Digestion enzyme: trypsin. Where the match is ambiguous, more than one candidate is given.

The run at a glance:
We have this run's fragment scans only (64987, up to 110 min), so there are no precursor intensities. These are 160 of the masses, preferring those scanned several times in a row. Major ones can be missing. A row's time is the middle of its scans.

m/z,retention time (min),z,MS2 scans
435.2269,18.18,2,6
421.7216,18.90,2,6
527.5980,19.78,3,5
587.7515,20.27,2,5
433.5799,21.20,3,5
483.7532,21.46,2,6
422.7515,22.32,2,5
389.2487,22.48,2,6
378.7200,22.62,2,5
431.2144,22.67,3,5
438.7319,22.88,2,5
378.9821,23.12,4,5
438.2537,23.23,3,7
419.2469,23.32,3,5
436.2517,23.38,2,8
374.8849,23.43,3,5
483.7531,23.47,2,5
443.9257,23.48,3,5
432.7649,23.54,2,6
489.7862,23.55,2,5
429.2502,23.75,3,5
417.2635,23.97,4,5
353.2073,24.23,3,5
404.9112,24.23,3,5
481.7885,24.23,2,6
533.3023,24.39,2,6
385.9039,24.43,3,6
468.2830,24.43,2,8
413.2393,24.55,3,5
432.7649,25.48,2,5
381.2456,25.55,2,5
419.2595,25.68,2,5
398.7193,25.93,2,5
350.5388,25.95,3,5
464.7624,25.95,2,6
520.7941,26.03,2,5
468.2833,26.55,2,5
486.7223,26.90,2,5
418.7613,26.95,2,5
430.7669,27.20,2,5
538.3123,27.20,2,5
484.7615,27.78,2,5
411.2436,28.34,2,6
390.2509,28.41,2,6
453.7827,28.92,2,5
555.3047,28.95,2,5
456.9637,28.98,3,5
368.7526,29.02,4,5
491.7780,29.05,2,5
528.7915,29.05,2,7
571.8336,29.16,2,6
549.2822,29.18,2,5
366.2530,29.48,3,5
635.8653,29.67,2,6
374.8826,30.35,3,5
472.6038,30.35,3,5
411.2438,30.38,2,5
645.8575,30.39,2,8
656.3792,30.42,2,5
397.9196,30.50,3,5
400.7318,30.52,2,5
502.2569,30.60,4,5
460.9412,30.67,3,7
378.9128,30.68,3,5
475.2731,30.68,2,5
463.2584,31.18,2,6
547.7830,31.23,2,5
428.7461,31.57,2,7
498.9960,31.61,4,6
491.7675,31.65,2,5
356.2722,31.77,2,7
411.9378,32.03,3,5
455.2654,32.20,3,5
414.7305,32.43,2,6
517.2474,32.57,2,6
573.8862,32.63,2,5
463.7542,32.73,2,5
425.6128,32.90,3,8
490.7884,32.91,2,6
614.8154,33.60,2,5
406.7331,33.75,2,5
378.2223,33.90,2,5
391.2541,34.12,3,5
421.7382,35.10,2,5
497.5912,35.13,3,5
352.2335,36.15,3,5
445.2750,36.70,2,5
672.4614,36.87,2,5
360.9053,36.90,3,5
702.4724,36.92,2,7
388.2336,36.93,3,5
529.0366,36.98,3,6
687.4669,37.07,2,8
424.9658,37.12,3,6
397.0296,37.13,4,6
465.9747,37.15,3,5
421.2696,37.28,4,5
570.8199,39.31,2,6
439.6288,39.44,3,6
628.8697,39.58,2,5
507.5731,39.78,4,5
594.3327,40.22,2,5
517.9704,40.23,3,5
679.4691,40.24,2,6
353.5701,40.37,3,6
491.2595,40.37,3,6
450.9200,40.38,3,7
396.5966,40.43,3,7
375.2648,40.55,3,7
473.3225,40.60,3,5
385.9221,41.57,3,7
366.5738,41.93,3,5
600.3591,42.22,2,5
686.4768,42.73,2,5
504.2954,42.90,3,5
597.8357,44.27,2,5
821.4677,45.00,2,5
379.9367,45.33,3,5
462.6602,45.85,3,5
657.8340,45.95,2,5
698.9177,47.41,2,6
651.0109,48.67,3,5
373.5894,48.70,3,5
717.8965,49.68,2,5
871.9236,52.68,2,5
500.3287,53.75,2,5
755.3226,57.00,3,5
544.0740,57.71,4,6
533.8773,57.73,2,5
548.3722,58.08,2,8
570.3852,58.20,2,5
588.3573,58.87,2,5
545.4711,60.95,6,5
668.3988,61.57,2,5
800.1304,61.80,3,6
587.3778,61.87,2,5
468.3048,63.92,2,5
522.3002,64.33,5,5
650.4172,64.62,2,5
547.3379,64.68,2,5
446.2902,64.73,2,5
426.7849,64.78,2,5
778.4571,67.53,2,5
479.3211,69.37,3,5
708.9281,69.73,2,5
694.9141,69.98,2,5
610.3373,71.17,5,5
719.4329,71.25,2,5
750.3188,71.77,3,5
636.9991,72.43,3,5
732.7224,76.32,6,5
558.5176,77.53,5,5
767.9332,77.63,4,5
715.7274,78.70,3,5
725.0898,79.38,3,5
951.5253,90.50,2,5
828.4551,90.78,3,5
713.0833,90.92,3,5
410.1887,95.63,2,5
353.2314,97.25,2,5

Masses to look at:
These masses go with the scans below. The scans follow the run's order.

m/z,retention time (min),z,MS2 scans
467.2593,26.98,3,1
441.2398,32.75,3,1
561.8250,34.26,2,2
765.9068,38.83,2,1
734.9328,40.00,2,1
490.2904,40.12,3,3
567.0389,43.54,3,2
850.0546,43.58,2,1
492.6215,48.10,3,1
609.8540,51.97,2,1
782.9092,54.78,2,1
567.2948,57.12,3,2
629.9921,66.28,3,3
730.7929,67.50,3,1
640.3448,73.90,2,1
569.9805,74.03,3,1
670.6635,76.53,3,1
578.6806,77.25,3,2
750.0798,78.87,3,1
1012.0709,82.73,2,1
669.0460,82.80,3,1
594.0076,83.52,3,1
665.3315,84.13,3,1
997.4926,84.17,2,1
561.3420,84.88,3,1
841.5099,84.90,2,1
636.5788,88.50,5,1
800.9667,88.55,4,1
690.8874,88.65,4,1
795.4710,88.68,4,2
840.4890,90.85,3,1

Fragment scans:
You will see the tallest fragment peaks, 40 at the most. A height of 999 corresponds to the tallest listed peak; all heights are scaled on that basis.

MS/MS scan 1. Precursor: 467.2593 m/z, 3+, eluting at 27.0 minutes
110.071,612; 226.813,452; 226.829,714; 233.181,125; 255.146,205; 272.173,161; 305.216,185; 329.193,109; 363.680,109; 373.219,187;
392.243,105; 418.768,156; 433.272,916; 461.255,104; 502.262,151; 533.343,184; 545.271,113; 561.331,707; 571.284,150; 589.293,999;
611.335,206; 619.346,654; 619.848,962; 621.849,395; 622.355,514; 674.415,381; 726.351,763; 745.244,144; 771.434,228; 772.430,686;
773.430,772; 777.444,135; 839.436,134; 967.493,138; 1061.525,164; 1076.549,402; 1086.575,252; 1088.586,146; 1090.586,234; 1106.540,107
Suggested sequence: (tmtpro)-QQLHSQ(deam)TPR - confident, 99%
Peak assignments: 589.293 is y5 | 433.272 is b1 | 726.351 is y6 | 561.331 is b2 | 110.071 is immonium H | 674.415 is b3 | 255.146 is y2-NH3 | 373.219 is y3 | 305.216 is cleaved tag | 272.173 is y2 | 502.262 is y4 | 571.284 is y5-H2O | 967.493 is y8 | 839.436 is y7 | 363.680 is y6++ | 461.255 is p-H2O+++

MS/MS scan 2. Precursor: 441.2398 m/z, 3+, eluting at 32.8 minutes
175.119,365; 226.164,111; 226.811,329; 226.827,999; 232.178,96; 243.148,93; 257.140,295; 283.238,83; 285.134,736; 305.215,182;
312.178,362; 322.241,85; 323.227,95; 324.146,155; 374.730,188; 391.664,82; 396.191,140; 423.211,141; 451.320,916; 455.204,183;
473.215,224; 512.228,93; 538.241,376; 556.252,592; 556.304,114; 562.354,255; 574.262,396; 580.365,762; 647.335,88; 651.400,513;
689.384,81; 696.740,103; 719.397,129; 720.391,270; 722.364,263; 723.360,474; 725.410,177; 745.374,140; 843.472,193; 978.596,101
Suggested sequence: HFSTTPAEK(tmtpro) - confident, 99%
Peak assignments: 451.320 is y1 | 580.365 is y2 | 285.134 is b2 | 556.252 is b5-H2O | 651.400 is y3 | 574.262 is b5 | 257.140 is a2 | 562.354 is y2-H2O | 473.215 is b4 | 374.730 is y4++ | 455.204 is b4-H2O | 305.215 is cleaved tag | 226.164 is y1++

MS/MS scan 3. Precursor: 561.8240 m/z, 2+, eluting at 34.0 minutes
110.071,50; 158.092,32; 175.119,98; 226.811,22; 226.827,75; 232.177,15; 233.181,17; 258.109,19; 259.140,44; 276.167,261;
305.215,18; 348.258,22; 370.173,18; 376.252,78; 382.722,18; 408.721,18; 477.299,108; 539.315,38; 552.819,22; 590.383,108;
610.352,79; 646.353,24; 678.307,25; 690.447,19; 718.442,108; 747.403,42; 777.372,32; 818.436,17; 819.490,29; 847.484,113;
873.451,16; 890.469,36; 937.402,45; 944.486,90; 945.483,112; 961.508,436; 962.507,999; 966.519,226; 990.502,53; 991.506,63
Suggested sequence: (tmtpro)-ATLQETR - confident, 99%
Peak assignments: 276.167 is y2 | 847.484 is b5 | 590.383 is b3 | 477.299 is b2 | 718.442 is b4 | 175.119 is y1 | 376.252 is b1 | 259.140 is y2-NH3 | 747.403 is y6 | 158.092 is y1-NH3 | 819.490 is a5 | 646.353 is y5 | 348.258 is a1 | 552.819 is p-H2O++ | 690.447 is a4 | 305.215 is cleaved tag

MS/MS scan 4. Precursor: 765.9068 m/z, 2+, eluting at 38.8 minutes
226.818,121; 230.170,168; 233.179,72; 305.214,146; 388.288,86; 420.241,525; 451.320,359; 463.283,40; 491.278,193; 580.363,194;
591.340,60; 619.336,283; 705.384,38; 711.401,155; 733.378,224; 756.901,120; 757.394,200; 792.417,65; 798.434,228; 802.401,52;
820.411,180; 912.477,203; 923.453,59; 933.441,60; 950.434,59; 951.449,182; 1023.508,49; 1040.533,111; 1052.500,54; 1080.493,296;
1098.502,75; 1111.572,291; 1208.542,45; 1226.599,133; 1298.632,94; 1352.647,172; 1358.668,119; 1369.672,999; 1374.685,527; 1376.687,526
Suggested sequence: (tmtpro)-DAQNSMEK(tmtpro) - confident, 99%
Peak assignments: 420.241 is b1 | 451.320 is y1 | 1080.493 is b7 | 1111.572 is y7 | 619.336 is b3 | 798.434 is y4 | 733.378 is b4 | 912.477 is y5 | 757.394 is p-NH3++ | 580.363 is y2 | 491.278 is b2 | 951.449 is b6 | 820.411 is b5 | 711.401 is y3 | 305.214 is cleaved tag | 756.901 is p-H2O++ | 1040.533 is y6 | 792.417 is a5 | 591.340 is a3 | 933.441 is b6-H2O | 923.453 is a6 | 1052.500 is a7 | 802.401 is b5-H2O | 1023.508 is y6-NH3 | 463.283 is a2 | 705.384 is a4

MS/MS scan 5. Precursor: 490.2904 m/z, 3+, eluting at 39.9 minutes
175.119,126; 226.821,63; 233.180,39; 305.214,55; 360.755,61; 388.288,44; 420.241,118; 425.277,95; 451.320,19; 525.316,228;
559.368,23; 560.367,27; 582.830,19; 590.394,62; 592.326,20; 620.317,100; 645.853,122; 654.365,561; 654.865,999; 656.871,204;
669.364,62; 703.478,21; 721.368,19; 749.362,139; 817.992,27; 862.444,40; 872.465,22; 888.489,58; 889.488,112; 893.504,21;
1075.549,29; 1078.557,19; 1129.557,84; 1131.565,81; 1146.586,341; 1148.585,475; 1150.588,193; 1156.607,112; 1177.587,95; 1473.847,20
Suggested sequence: (tmtpro)-DAEELK(tmtpro)R - confident, 98%
Peak assignments: 525.316 is y6++ | 749.362 is b4 | 175.119 is y1 | 420.241 is b1 | 620.317 is b3 | 425.277 is y4++ | 590.394 is y2-NH3 | 360.755 is y3++ | 305.214 is cleaved tag | 862.444 is b5 | 703.478 is y3-NH3 | 592.326 is a3 | 721.368 is a4

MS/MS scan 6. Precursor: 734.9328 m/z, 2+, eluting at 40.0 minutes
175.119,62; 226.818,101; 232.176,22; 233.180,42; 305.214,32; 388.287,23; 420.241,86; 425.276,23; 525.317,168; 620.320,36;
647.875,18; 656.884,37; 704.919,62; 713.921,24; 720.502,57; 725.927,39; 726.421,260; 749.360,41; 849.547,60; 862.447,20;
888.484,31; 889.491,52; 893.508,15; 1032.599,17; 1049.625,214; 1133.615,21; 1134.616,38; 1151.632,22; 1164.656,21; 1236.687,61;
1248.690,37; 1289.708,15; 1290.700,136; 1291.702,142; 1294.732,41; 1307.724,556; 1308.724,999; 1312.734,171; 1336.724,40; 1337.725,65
The same neutral mass as scan 5, at another charge and at about the same time. Recurring here: scan 5's b1, b3, b4, b5, y1, y4++ and y6++.
Suggested sequence: (tmtpro)-DAEELK(tmtpro)R - confident, 99%
Peak assignments: 726.421 is p-NH3++ | 1049.625 is y6 | 525.317 is y6++ | 420.241 is b1 | 175.119 is y1 | 849.547 is y4 | 720.502 is y3 | 749.360 is b4 | 725.927 is p-H2O++ | 620.320 is b3 | 305.214 is cleaved tag | 425.276 is y4++ | 862.447 is b5 | 647.875 is b6++ | 1032.599 is y6-NH3

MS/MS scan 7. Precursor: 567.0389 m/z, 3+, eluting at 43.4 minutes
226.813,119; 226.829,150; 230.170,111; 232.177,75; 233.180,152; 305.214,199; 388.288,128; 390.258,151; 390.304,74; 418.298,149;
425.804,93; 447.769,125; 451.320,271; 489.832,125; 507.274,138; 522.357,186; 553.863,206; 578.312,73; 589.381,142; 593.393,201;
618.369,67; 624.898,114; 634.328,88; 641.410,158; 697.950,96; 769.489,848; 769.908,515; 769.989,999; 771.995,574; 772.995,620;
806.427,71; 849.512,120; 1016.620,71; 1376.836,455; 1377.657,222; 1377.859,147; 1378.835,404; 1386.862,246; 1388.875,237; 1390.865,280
Suggested sequence: (tmtpro)-LK(tmtpro)QQAAK(tmtpro) - confident, 99%
Peak assignments: 451.320 is y1 | 553.863 is b4++ | 593.393 is y3 | 305.214 is cleaved tag | 522.357 is y2 | 641.410 is y6++ | 418.298 is b1 | 589.381 is b5++ | 489.832 is b3++ | 849.512 is y5 | 624.898 is b6++ | 425.804 is b2++ | 390.304 is a1

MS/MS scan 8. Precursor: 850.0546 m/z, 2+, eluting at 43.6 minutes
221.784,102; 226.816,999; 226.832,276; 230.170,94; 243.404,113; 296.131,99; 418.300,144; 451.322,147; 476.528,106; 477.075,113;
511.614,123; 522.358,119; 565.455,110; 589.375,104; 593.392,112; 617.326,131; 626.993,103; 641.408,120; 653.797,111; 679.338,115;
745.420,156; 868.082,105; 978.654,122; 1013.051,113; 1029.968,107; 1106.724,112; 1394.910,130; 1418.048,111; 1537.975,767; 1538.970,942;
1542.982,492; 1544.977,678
Same neutral mass as scan 7, in a different charge state and at about the same time. Shared peaks include that scan's b1, b5++, y1, y2, y3 and y6++.
Suggested sequence: (tmtpro)-LK(tmtpro)QQAAK(tmtpro) - probable, 90%
Peak assignments: 451.322 is y1 | 418.300 is b1 | 978.654 is b3 | 641.408 is y6++ | 522.358 is y2 | 593.392 is y3 | 1106.724 is b4 | 589.375 is b5++

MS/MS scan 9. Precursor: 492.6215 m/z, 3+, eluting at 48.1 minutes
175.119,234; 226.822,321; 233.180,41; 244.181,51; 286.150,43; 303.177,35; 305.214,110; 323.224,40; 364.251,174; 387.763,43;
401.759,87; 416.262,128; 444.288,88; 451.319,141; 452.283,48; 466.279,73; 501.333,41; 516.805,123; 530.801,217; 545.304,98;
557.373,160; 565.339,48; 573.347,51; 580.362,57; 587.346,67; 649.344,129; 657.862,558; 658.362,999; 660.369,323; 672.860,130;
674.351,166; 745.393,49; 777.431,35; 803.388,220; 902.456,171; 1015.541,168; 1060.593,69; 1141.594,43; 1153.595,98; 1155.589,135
Suggested sequence: (tmtpro)-RIVEEELQR - confident, 99%
Peak assignments: 175.119 is y1 | 803.388 is y6 | 530.801 is b6++ | 902.456 is y7 | 1015.541 is y8 | 674.351 is y5 | 557.373 is b2-NH3 | 416.262 is y3 | 305.214 is cleaved tag | 545.304 is y4 | 401.759 is b4++ | 466.279 is b5++ | 1060.593 is b6 | 587.346 is b7++ | 286.150 is y2-NH3 | 303.177 is y2

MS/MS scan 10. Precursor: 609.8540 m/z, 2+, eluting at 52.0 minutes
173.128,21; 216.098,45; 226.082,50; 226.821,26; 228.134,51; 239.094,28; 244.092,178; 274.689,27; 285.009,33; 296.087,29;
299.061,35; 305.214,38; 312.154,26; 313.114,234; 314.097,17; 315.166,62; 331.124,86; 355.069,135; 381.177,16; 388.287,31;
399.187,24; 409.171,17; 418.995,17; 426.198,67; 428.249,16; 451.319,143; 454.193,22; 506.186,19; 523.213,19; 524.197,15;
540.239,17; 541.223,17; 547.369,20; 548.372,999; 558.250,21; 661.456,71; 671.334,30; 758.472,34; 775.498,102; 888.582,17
Suggested sequence: NESINLPK(tmtpro) - confident, 99%
Peak assignments: 548.372 is y2 | 313.114 is b3-H2O | 244.092 is b2 | 451.319 is y1 | 775.498 is y4 | 331.124 is b3 | 661.456 is y3 | 426.198 is b4-H2O | 315.166 is internal-SIN | 228.134 is internal-IN | 226.082 is b2-H2O | 216.098 is a2 | 305.214 is cleaved tag | 758.472 is y4-NH3 | 671.334 is b6 | 558.250 is b5 | 314.097 is b3-NH3 | 888.582 is y5 | 540.239 is b5-H2O | 541.223 is b5-NH3 | 428.249 is internal-SINL

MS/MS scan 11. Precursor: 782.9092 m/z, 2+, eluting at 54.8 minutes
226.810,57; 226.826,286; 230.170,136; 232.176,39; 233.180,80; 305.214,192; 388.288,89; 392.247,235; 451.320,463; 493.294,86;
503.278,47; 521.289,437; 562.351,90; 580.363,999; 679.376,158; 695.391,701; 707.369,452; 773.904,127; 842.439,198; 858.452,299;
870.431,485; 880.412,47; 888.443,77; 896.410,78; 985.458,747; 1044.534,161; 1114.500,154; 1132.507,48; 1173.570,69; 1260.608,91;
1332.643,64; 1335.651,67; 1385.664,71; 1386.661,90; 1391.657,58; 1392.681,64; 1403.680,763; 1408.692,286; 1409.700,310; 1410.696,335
Suggested sequence: (tmtpro)-SEWYN(deam)EK(tmtpro) - confident, 99%
Peak assignments: 580.363 is y2 | 985.458 is b5 | 695.391 is y3 | 870.431 is b4 | 451.320 is y1 | 707.369 is b3 | 521.289 is b2 | 858.452 is y4 | 392.247 is b1 | 842.439 is a4 | 305.214 is cleaved tag | 1044.534 is y5 | 679.376 is a3 | 1114.500 is b6 | 773.904 is p-H2O++ | 562.351 is y2-H2O | 493.294 is a2 | 1173.570 is y6 | 503.278 is b2-H2O

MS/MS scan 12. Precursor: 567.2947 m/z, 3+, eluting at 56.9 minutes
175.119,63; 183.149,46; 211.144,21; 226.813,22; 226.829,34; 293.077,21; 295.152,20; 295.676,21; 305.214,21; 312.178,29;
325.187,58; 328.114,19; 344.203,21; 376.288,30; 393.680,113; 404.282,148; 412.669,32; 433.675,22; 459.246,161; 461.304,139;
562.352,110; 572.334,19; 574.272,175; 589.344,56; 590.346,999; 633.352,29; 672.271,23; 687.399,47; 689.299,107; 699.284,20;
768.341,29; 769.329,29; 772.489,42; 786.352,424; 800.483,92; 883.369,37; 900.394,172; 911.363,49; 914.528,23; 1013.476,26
Suggested sequence: (tmtpro)-VGEPLNPDDFHR - confident, 99%
Peak assignments: 590.346 is b3 | 786.352 is y6 | 574.272 is y4 | 900.394 is y7 | 459.246 is y3 | 404.282 is b1 | 461.304 is b2 | 393.680 is y6++ | 562.352 is a3 | 689.299 is y5 | 800.483 is b5 | 175.119 is y1 | 325.187 is internal-PLN | 687.399 is b4 | 183.149 is internal-PL-CO | 772.489 is a5 | 883.369 is y7-NH3 | 376.288 is a1 | 768.341 is y6-H2O | 312.178 is y2 | 769.329 is y6-NH3 | 1013.476 is y8 | 672.271 is y5-NH3 | 914.528 is b6 | 211.144 is internal-PL | 305.214 is cleaved tag | 295.152 is y2-NH3 | 572.334 is b3-H2O | 328.114 is internal-PDD

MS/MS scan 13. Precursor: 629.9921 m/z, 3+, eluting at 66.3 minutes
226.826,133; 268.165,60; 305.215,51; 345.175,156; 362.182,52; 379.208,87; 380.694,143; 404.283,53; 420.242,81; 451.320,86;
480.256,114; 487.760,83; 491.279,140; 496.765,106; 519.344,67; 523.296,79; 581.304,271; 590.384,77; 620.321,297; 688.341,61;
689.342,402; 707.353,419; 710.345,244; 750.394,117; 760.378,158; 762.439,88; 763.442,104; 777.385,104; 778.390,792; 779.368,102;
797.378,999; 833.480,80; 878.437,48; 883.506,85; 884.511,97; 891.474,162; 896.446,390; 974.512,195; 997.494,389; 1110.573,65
Suggested sequence: (tmtpro)-DAQ(deam)SALTVSETTFGR - confident, 99%
Peak assignments: 797.378 is y7 | 778.390 is b5 | 707.353 is b4 | 689.342 is b4-H2O | 896.446 is y8 | 997.494 is y9 | 620.321 is b3 | 581.304 is y5 | 710.345 is y6 | 974.512 is b7-H2O | 891.474 is b6 | 760.378 is b5-H2O | 491.279 is b2 | 750.394 is a5 | 480.256 is y4 | 779.368 is y7-H2O | 379.208 is y3 | 420.242 is b1 | 1110.573 is y10 | 362.182 is y3-NH3 | 305.215 is cleaved tag | 878.437 is y8-H2O

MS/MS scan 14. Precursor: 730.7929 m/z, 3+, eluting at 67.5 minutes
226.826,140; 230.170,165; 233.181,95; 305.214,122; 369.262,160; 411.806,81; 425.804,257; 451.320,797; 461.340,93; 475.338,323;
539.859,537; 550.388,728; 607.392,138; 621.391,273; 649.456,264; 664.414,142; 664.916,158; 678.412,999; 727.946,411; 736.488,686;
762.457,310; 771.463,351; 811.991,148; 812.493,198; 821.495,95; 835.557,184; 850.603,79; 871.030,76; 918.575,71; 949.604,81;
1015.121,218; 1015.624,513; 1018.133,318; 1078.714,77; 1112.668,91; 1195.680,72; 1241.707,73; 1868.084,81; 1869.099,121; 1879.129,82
Suggested sequence: (tmtpro)-K(tmtpro)LVEYNVSVVK(tmtpro) - confident, 99%
Peak assignments: 678.412 is b6++ | 451.320 is y1 | 550.388 is y2 | 736.488 is y4 | 539.859 is b4++ | 727.946 is b7++ | 771.463 is b8++ | 475.338 is b3++ | 762.457 is b8-H2O++ | 621.391 is b5++ | 649.456 is y3 | 425.804 is b2++ | 812.493 is b9-H2O++ isotope | 835.557 is y5 | 369.262 is b1++ | 811.991 is b9-H2O++ | 305.214 is cleaved tag | 1112.668 is y7 | 949.604 is y6 | 850.603 is b2 | 1078.714 is b4 | 1241.707 is y8

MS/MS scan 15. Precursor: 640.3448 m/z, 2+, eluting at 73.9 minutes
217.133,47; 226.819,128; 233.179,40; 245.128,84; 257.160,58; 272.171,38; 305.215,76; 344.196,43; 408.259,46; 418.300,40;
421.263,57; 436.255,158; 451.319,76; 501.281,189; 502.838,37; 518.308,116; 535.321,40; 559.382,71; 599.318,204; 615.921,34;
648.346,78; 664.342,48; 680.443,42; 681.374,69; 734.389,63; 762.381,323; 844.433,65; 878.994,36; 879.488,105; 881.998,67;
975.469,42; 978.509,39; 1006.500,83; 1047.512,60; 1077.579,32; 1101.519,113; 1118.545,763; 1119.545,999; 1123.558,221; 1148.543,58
Suggested sequence: (tmtpro)-MYYPFVR - confident, 99%
Peak assignments: 762.381 is b3 | 599.318 is b2 | 501.281 is y4-NH3 | 436.255 is b1 | 518.308 is y4 | 1006.500 is b5 | 305.215 is cleaved tag | 681.374 is y5 | 844.433 is y6 | 734.389 is a3 | 257.160 is y2-NH3 | 664.342 is y5-NH3 | 408.259 is a1 | 344.196 is internal-PFV | 978.509 is a5

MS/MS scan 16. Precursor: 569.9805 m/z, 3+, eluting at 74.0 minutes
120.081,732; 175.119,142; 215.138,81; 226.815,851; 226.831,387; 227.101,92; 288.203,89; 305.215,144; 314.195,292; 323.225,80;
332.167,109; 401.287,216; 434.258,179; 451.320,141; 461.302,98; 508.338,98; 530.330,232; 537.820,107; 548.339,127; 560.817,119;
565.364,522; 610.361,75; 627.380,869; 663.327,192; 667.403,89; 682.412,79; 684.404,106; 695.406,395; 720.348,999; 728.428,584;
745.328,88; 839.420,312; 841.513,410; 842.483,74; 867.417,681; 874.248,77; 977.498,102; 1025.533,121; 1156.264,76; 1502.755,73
Suggested sequence: (tmtpro)-ENN(deam)GFITPEIIR - probable, 85%; or (tmtpro)-EN(deam)NGFITPEIIR - unlikely, 10%
These differ only in where the modification sits.
Peak assignments under the best match: 720.348 is b4 | 627.380 is y5 | 120.081 is immonium F | 867.417 is b5 | 728.428 is y6 | 841.513 is y7 | 839.420 is a5 | 314.195 is y5++ | 530.330 is y4 | 401.287 is y3 | 663.327 is b3 | 434.258 is b1 | 305.215 is cleaved tag | 175.119 is y1 | 227.101 is internal-PE | 288.203 is y2 | 215.138 is internal-IT | 610.361 is y5-NH3

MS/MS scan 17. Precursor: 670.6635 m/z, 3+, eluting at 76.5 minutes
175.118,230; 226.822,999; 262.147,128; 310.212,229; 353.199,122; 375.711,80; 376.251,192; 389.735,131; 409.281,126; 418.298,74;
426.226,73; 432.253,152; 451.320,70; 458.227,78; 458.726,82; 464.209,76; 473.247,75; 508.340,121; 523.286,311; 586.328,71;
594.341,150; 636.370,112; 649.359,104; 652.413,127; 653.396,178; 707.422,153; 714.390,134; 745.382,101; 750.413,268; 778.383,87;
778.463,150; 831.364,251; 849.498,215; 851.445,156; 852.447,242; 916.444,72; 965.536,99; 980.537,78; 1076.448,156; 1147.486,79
Suggested sequence: (tmtpro)-AM(ox)LNIANMGYFSSDR - confident, 99%
Peak assignments: 523.286 is b2 | 750.413 is b4 | 831.364 is y7 | 175.118 is y1 | 376.251 is b1 | 1076.448 is y9 | 636.370 is b3 | 1147.486 is y10 | 464.209 is y4
Another precursor seems to contribute: (tmtpro)-STTLAAMIHQINM(ox)TR/3 at m/z 670.03, with 594.341 is b3 | 707.422 is b4 | 778.383 is y6 | 778.463 is b5 | 849.498 is b6 | 980.537 is b7

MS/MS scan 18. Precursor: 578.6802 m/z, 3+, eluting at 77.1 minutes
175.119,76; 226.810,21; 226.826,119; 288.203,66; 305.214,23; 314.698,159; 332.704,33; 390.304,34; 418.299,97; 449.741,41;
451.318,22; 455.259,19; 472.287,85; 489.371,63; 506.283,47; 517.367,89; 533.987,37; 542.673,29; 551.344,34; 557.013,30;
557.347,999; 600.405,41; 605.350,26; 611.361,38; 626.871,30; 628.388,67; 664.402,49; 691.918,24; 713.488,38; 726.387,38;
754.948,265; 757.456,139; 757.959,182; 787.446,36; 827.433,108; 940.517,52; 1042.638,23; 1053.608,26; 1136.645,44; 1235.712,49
Suggested sequence: (tmtpro)-IVM(ox)LLTDRPSIR - confident, 99%
Peak assignments: 557.347 is p-CH4SO+++ | 314.698 is y5++ | 827.433 is y7-NH3 | 418.299 is b1 | 517.367 is b2 | 472.287 is y4 | 175.119 is y1 | 628.388 is y5 | 288.203 is y2 | 489.371 is a2 | 940.517 is y8-NH3 | 664.402 is b3 | 600.405 is b3-CH4SO | 611.361 is y5-NH3 | 713.488 is b4-CH4SO | 726.387 is y6-NH3 | 390.304 is a1 | 1053.608 is y9-NH3 | 305.214 is cleaved tag | 455.259 is y4-NH3

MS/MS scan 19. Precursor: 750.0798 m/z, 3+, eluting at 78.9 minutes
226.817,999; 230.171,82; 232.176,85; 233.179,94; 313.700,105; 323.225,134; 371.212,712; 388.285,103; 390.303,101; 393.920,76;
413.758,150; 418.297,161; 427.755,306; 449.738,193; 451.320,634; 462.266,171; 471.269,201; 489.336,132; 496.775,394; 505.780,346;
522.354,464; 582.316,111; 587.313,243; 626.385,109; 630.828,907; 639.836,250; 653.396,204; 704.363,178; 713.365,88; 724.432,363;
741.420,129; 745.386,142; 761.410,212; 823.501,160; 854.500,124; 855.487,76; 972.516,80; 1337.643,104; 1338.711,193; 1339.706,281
Suggested sequence: (tmtpro)-IAHDISSYSFVAMAK(tmtpro) - confident, 99%
Peak assignments: 630.828 is b9-H2O++ | 371.212 is b4++ | 451.320 is y1 | 522.354 is y2 | 724.432 is y4 | 505.780 is b7-H2O++ | 427.755 is b5++ | 639.836 is b9++ | 587.313 is b8-H2O++ | 653.396 is y3 | 471.269 is b6++ | 704.363 is b10-H2O++ | 462.266 is b6-H2O++ | 418.297 is b1 | 823.501 is y5 | 489.336 is b2 | 741.420 is b4 | 854.500 is b5 | 626.385 is b3 | 313.700 is b3++ | 390.303 is a1 | 713.365 is b10++

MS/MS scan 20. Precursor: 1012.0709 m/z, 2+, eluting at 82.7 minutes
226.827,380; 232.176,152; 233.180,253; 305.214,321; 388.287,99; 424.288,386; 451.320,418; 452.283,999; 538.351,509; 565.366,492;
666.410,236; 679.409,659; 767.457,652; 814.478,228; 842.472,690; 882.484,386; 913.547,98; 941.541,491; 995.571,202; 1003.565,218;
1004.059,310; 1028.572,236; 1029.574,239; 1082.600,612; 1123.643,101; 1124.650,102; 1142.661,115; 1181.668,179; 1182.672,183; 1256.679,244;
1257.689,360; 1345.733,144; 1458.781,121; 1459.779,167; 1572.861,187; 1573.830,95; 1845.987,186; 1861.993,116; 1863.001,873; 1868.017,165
Suggested sequence: (tmtpro)-FLNYVSLDTQSK(tmtpro) - confident, 99%
Peak assignments: 452.283 is b1 | 842.472 is b4 | 679.409 is b3 | 767.457 is y4 | 1082.600 is y7 | 538.351 is y2 | 565.366 is b2 | 941.541 is b5 | 451.320 is y1 | 424.288 is a1 | 882.484 is y5 | 1257.689 is b8 isotope | 305.214 is cleaved tag | 1004.059 is p-NH3++ isotope | 1256.679 is b8 | 1029.574 is b6 isotope | 666.410 is y3 | 1028.572 is b6 | 814.478 is a4 | 1003.565 is p-NH3++ | 995.571 is y6 | 1182.672 is y8 isotope | 1181.668 is y8 | 1459.779 is y10 isotope | 1458.781 is y10 | 1124.650 is b7-H2O isotope | 1123.643 is b7-H2O | 913.547 is a5

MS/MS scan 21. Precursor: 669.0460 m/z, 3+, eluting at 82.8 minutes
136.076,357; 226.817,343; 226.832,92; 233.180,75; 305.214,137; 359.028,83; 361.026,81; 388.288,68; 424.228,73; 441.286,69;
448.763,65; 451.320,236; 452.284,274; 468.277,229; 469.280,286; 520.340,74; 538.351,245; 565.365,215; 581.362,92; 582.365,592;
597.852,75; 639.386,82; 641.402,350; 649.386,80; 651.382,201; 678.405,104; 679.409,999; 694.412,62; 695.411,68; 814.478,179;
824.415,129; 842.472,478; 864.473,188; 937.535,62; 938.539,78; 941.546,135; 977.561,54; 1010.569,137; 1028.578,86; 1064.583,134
Suggested sequence: (tmtpro)-FLNYVSLDT(-h2o)QSK(tmtpro) - possible, 45%; or (tmtpro)-FLNYVSLD(-h2o)TQSK(tmtpro) - possible, 40%
These differ only in where the modification sits.
Peak assignments under the best match: 679.409 is b3 | 842.472 is b4 | 136.076 is immonium Y | 452.284 is b1 | 538.351 is y2 | 451.320 is y1 | 565.365 is b2 | 864.473 is y5 | 814.478 is a4 | 305.214 is cleaved tag | 1010.569 is b6-H2O | 941.546 is b5 | 1064.583 is y7 | 1028.578 is b6 | 649.386 is y3-NH3 | 520.340 is y2-H2O | 424.228 is y5-NH3++ | 977.561 is y6

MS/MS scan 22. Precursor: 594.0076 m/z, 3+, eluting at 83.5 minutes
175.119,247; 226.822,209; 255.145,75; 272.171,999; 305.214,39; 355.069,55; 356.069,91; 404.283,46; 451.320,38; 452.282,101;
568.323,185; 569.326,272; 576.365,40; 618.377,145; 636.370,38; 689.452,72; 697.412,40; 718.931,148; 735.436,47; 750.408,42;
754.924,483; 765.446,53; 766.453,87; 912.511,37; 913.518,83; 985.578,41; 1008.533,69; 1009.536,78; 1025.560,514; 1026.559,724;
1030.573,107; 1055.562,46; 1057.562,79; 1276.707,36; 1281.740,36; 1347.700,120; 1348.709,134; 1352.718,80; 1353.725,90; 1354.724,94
Suggested sequence: (tmtpro)-FPSVLFLERDPR - probable, 90%
Peak assignments: 272.171 is y2 | 754.924 is b10++ | 175.119 is y1 | 452.282 is b1 | 255.145 is y2-NH3 | 735.436 is b4 | 697.412 is b9++ | 305.214 is cleaved tag | 636.370 is b3

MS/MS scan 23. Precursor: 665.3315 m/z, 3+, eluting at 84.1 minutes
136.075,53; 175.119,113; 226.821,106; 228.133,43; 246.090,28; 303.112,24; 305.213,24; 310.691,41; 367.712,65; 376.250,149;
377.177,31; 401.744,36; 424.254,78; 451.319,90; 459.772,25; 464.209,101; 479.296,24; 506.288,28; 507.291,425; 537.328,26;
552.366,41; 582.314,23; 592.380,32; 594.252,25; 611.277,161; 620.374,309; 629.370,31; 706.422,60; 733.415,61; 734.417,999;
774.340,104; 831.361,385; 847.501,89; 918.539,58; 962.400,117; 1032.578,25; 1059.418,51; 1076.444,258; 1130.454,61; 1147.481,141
Compared with scan 17, this peptide measures about 16.00 Da lighter. Recurring here: that scan's b1, y1, y4, y7, y9 and y10. Shifted by that mass: that scan's b2 to 507.291, b3 to 620.374, b4 to 734.417.
Suggested sequence: (tmtpro)-AMLNIANMGYFSSDR - confident, 99%
Peak assignments: 734.417 is b4 | 507.291 is b2 | 831.361 is y7 | 620.374 is b3 | 1076.444 is y9 | 611.277 is y5 | 376.250 is b1 | 1147.481 is y10 | 962.400 is y8 | 175.119 is y1 | 774.340 is y6 | 464.209 is y4 | 847.501 is b5 | 1130.454 is y10-NH3 | 706.422 is a4 | 918.539 is b6 | 136.075 is immonium Y | 1059.418 is y9-NH3 | 228.133 is internal-LN | 592.380 is a3 | 377.177 is y3 | 246.090 is internal-NM | 1032.578 is b7 | 594.252 is y5-NH3 | 303.112 is internal-NMG | 305.213 is cleaved tag | 479.296 is a2

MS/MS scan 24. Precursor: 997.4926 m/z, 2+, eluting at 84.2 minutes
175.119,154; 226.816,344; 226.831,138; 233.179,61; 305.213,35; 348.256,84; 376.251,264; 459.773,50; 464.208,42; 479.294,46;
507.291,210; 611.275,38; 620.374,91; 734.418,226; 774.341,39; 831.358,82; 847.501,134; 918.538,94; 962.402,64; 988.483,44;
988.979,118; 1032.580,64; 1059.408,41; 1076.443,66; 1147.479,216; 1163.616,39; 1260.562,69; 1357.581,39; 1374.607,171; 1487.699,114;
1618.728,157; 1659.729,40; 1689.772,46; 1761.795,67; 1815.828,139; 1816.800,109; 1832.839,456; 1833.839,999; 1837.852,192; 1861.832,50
The same neutral mass as scan 23, at another charge and at about the same time. The peaks in common include scan 23's y1, y4, y5, y6, y7, y8, y9 and y10.
Suggested sequence: (tmtpro)-AMLNIANMGYFSSDR - confident, 99%
Peak assignments: 376.251 is b1 | 734.418 is b4 | 1147.479 is y10 | 507.291 is b2 | 1374.607 is y12 | 1618.728 is y14 | 175.119 is y1 | 847.501 is b5 | 988.979 is p-NH3++ | 1487.699 is y13 | 918.538 is b6 | 620.374 is b3 | 348.256 is a1 | 831.358 is y7 | 1260.562 is y11 | 1076.443 is y9 | 962.402 is y8 | 1032.580 is b7 | 479.294 is a2 | 988.483 is p-H2O++ | 464.208 is y4 | 1059.408 is y9-NH3 | 774.341 is y6 | 1163.616 is b8 | 1357.581 is y12-NH3 | 611.275 is y5 | 305.213 is cleaved tag

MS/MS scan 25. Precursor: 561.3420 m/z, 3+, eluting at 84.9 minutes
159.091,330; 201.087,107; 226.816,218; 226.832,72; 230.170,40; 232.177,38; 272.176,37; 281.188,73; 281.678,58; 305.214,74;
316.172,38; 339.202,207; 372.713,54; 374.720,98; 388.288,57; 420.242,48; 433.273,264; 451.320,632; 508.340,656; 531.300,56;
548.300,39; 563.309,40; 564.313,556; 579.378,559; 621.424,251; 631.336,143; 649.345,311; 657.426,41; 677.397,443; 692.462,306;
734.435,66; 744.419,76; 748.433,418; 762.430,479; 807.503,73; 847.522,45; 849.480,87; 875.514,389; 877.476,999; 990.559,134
Suggested sequence: (tmtpro)-QMLAEILQK(tmtpro) - confident, 99%
Peak assignments: 877.476 is b5 | 451.320 is y1 | 579.378 is y2 | 564.313 is b2 | 677.397 is b3 | 748.433 is b4 | 692.462 is y3 | 433.273 is b1 | 990.559 is b6 | 201.087 is internal-AE | 849.480 is a5 | 305.214 is cleaved tag | 281.678 is y2-NH3++

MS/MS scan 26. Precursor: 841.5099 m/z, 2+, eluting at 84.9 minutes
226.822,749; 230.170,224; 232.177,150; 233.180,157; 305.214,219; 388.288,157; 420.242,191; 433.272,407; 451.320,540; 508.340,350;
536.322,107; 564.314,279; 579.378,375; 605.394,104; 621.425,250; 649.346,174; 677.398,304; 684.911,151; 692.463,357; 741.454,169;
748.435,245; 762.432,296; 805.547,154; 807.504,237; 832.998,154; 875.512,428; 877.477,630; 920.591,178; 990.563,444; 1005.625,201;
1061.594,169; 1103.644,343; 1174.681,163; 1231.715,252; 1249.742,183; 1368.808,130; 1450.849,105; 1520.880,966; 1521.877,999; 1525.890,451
The same neutral mass as scan 25, in a different charge state and at about the same time. The peaks in common include scan 25's b2, b3, b4, b5, b6, y1, y2 and y3.
Suggested sequence: (tmtpro)-QMLAEILQK(tmtpro) - confident, 99%
Peak assignments: 877.477 is b5 | 451.320 is y1 | 990.563 is b6 | 433.272 is b1 | 579.378 is y2 | 692.463 is y3 | 1103.644 is b7 | 677.398 is b3 | 564.314 is b2 | 748.435 is b4 | 305.214 is cleaved tag | 1005.625 is y6 | 1249.742 is y8 | 805.547 is y4 | 832.998 is p-NH3++ | 536.322 is a2

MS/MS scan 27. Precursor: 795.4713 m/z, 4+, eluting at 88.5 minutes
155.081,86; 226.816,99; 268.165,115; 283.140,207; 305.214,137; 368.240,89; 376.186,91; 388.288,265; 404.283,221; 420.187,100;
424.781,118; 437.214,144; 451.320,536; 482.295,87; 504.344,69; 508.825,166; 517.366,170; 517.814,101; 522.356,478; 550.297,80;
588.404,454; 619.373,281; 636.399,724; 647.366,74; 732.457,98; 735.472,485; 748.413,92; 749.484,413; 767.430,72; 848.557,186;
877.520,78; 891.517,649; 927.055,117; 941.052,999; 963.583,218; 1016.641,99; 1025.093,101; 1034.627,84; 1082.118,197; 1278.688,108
Suggested sequence: (tmtpro)-VLAFLDAEDAK(tmtpro)VPANPGILNAK(tmtpro) - confident, 99%
Peak assignments: 941.052 is b12++ | 636.399 is y3 | 891.517 is b11++ | 451.320 is y1 | 735.472 is b4 | 522.356 is y2 | 588.404 is b3 | 749.484 is y4 | 619.373 is y3-NH3 | 404.283 is b1 | 963.583 is b6 | 283.140 is internal-PAN | 1082.118 is b15++ | 848.557 is b5 | 517.366 is b2 | 508.825 is y7++ | 437.214 is internal-PANPG | 305.214 is cleaved tag | 268.165 is internal-VPA | 1278.688 is b9 | 1025.093 is b14++ | 1016.641 is y7 | 732.457 is y4-NH3 | 748.413 is internal-EDAK(tmtpro) | 376.186 is internal-FLD | 155.081 is internal-PG | 1034.627 is b7 | 550.297 is internal-PANPGI | 504.344 is y2-H2O

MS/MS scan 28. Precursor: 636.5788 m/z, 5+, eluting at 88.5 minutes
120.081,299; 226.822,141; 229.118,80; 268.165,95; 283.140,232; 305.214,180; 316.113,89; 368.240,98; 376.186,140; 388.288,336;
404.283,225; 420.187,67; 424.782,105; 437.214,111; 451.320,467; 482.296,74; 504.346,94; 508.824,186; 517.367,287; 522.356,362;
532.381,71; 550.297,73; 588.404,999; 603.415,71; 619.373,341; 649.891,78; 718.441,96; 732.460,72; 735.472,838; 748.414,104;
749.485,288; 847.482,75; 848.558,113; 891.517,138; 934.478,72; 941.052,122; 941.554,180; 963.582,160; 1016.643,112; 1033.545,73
The same neutral mass as scan 27, at another charge and at about the same time. The peaks in common include scan 27's b6, b11++, b12++, y1, y2, y4, y7 and y7++.
Suggested sequence: (tmtpro)-VLAFLDAEDAK(tmtpro)VPANPGILNAK(tmtpro) - confident, 99%
Peak assignments: 588.404 is b3 | 735.472 is b4 | 451.320 is y1 | 522.356 is y2 | 619.373 is y3-NH3 | 120.081 is immonium F | 749.485 is y4 | 517.367 is b2 | 283.140 is internal-PAN | 404.283 is b1 | 508.824 is y7++ | 305.214 is cleaved tag | 941.554 is b12++ isotope | 963.582 is b6 | 376.186 is internal-FLD | 891.517 is b11++ | 941.052 is b12++ | 848.558 is b5 | 1016.643 is y7 | 437.214 is internal-PANPG | 748.414 is internal-EDAK(tmtpro) | 718.441 is internal-DAK(tmtpro)V | 268.165 is internal-VPA | 504.346 is y2-H2O | 316.113 is internal-DAE | 229.118 is internal-LD | 649.891 is y10++ | 550.297 is internal-PANPGI | 732.460 is y4-NH3 | 603.415 is internal-AK(tmtpro)V | 532.381 is internal-K(tmtpro)V

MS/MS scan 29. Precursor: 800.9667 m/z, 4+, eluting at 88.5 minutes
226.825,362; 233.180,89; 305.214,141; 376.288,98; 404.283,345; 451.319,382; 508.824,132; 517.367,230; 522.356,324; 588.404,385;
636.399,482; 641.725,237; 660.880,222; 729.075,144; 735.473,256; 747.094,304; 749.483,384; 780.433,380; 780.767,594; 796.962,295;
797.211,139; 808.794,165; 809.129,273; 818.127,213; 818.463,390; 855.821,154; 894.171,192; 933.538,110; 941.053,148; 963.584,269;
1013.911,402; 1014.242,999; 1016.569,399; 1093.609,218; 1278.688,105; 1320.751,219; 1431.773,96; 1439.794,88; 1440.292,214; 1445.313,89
Suggested sequence: no peptide assigned

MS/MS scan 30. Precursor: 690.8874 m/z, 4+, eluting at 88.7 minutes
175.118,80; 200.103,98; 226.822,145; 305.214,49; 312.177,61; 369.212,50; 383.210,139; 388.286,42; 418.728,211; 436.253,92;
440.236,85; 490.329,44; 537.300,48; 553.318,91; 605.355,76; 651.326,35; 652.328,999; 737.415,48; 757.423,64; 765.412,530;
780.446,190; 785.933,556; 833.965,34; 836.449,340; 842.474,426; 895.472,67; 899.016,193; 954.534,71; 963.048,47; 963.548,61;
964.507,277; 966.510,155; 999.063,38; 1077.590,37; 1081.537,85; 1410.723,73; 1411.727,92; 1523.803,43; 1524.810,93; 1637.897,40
Suggested sequence: (tmtpro)-MTDIAQLLGK(tmtpro)DADNLLQHR - confident, 99%
Peak assignments: 652.328 is b3 | 785.933 is y11++ | 765.412 is b4 | 842.474 is y12++ | 836.449 is b5 | 964.507 is b6 | 899.016 is y13++ | 780.446 is y6 | 966.510 is y8 | 200.103 is internal-AQ | 436.253 is b1 | 553.318 is y4 | 440.236 is y3 | 1081.537 is y9 | 175.118 is y1 | 605.355 is internal-GK(tmtpro)D | 954.534 is y14-NH3++ | 895.472 is y7 | 757.423 is y10++ | 963.548 is y14++ isotope | 312.177 is y2 | 305.214 is cleaved tag | 537.300 is b2 | 737.415 is a4 | 963.048 is y14++ | 490.329 is internal-GK(tmtpro) | 1077.590 is b7 | 833.965 is y12-NH3++

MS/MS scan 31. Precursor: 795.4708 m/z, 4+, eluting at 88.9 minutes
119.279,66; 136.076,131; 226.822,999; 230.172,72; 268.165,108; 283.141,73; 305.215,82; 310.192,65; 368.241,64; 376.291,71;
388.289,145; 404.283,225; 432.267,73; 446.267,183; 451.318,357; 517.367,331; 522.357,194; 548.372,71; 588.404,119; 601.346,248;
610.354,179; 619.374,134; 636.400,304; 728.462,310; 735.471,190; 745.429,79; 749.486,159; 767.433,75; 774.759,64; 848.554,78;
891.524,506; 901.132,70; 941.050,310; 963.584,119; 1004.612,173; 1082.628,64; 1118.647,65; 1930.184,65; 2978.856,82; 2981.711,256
Same precursor as scan 27 and at about the same time. The peaks in common include scan 27's b5, b6, b11++, b12++, y1, y2, y3 and y4.
Suggested sequence: (tmtpro)-VLAFLDAEDAK(tmtpro)VPANPGILNAK(tmtpro) - confident, 99%
Peak assignments: 891.524 is b11++ | 451.318 is y1 | 517.367 is b2 | 941.050 is b12++ | 636.400 is y3 | 404.283 is b1 | 522.357 is y2 | 735.471 is b4 | 749.486 is y4 | 619.374 is y3-NH3 | 963.584 is b6 | 588.404 is b3 | 268.165 is internal-VPA | 305.215 is cleaved tag | 848.554 is b5 | 283.141 is internal-PAN | 376.291 is a1 | 310.192 is y3-NH3++

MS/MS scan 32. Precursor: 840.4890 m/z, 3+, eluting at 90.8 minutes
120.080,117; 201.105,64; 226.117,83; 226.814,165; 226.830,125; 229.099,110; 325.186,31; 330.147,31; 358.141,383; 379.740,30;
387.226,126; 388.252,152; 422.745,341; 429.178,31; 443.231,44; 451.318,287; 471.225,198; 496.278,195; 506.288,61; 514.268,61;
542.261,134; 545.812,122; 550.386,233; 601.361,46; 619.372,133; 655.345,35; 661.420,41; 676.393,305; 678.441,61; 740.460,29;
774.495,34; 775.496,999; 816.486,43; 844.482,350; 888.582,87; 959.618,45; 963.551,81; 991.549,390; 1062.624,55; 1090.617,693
Suggested sequence: (tmtpro)-GGSLGPAFVPMELALPQVK(tmtpro) - confident, 99%
Peak assignments: 775.496 is y4 | 1090.617 is b9 | 991.549 is b8 | 358.141 is internal-PME | 844.482 is b7 | 676.393 is b5 | 451.318 is y1 | 550.386 is y2 | 471.225 is internal-PMEL | 388.252 is y4++ | 542.261 is internal-PMELA | 619.372 is b4 | 120.080 is immonium F | 229.099 is internal-PM | 888.582 is y5 | 226.117 is internal-PQ | 963.551 is a8 | 201.105 is internal-PM-CO | 678.441 is y3 | 506.288 is b3 | 1062.624 is a9 | 601.361 is b4-H2O | 959.618 is y6 | 816.486 is a7 | 661.420 is y3-NH3 | 655.345 is internal-PMELAL | 325.186 is internal-PQV | 379.740 is y4-NH3++

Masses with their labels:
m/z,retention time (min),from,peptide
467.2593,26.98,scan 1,(tmtpro)-QQLHSQ(deam)TPR
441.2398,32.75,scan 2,HFSTTPAEK(tmtpro)
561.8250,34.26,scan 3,(tmtpro)-ATLQETR
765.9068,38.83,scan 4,(tmtpro)-DAQNSMEK(tmtpro)
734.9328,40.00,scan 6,(tmtpro)-DAEELK(tmtpro)R
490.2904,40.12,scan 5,(tmtpro)-DAEELK(tmtpro)R
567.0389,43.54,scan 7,(tmtpro)-LK(tmtpro)QQAAK(tmtpro)
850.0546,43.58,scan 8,(tmtpro)-LK(tmtpro)QQAAK(tmtpro)
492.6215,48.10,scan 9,(tmtpro)-RIVEEELQR
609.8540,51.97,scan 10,NESINLPK(tmtpro)
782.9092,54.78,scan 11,(tmtpro)-SEWYN(deam)EK(tmtpro)
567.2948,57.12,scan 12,(tmtpro)-VGEPLNPDDFHR
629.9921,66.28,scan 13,(tmtpro)-DAQ(deam)SALTVSETTFGR
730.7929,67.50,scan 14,(tmtpro)-K(tmtpro)LVEYNVSVVK(tmtpro)
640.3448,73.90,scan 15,(tmtpro)-MYYPFVR
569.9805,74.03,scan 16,(tmtpro)-ENN(deam)GFITPEIIR (site uncertain)
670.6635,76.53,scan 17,(tmtpro)-AM(ox)LNIANMGYFSSDR
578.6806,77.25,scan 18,(tmtpro)-IVM(ox)LLTDRPSIR
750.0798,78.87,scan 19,(tmtpro)-IAHDISSYSFVAMAK(tmtpro)
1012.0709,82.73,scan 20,(tmtpro)-FLNYVSLDTQSK(tmtpro)
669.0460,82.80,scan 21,(tmtpro)-FLNYVSLDT(-h2o)QSK(tmtpro) (site uncertain)
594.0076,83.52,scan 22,(tmtpro)-FPSVLFLERDPR
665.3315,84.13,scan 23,(tmtpro)-AMLNIANMGYFSSDR
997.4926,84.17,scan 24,(tmtpro)-AMLNIANMGYFSSDR
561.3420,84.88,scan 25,(tmtpro)-QMLAEILQK(tmtpro)
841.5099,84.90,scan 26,(tmtpro)-QMLAEILQK(tmtpro)
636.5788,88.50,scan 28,(tmtpro)-VLAFLDAEDAK(tmtpro)VPANPGILNAK(tmtpro)
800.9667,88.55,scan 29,unlabelled
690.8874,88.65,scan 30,(tmtpro)-MTDIAQLLGK(tmtpro)DADNLLQHR
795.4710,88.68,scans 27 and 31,(tmtpro)-VLAFLDAEDAK(tmtpro)VPANPGILNAK(tmtpro)
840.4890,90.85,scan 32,(tmtpro)-GGSLGPAFVPMELALPQVK(tmtpro)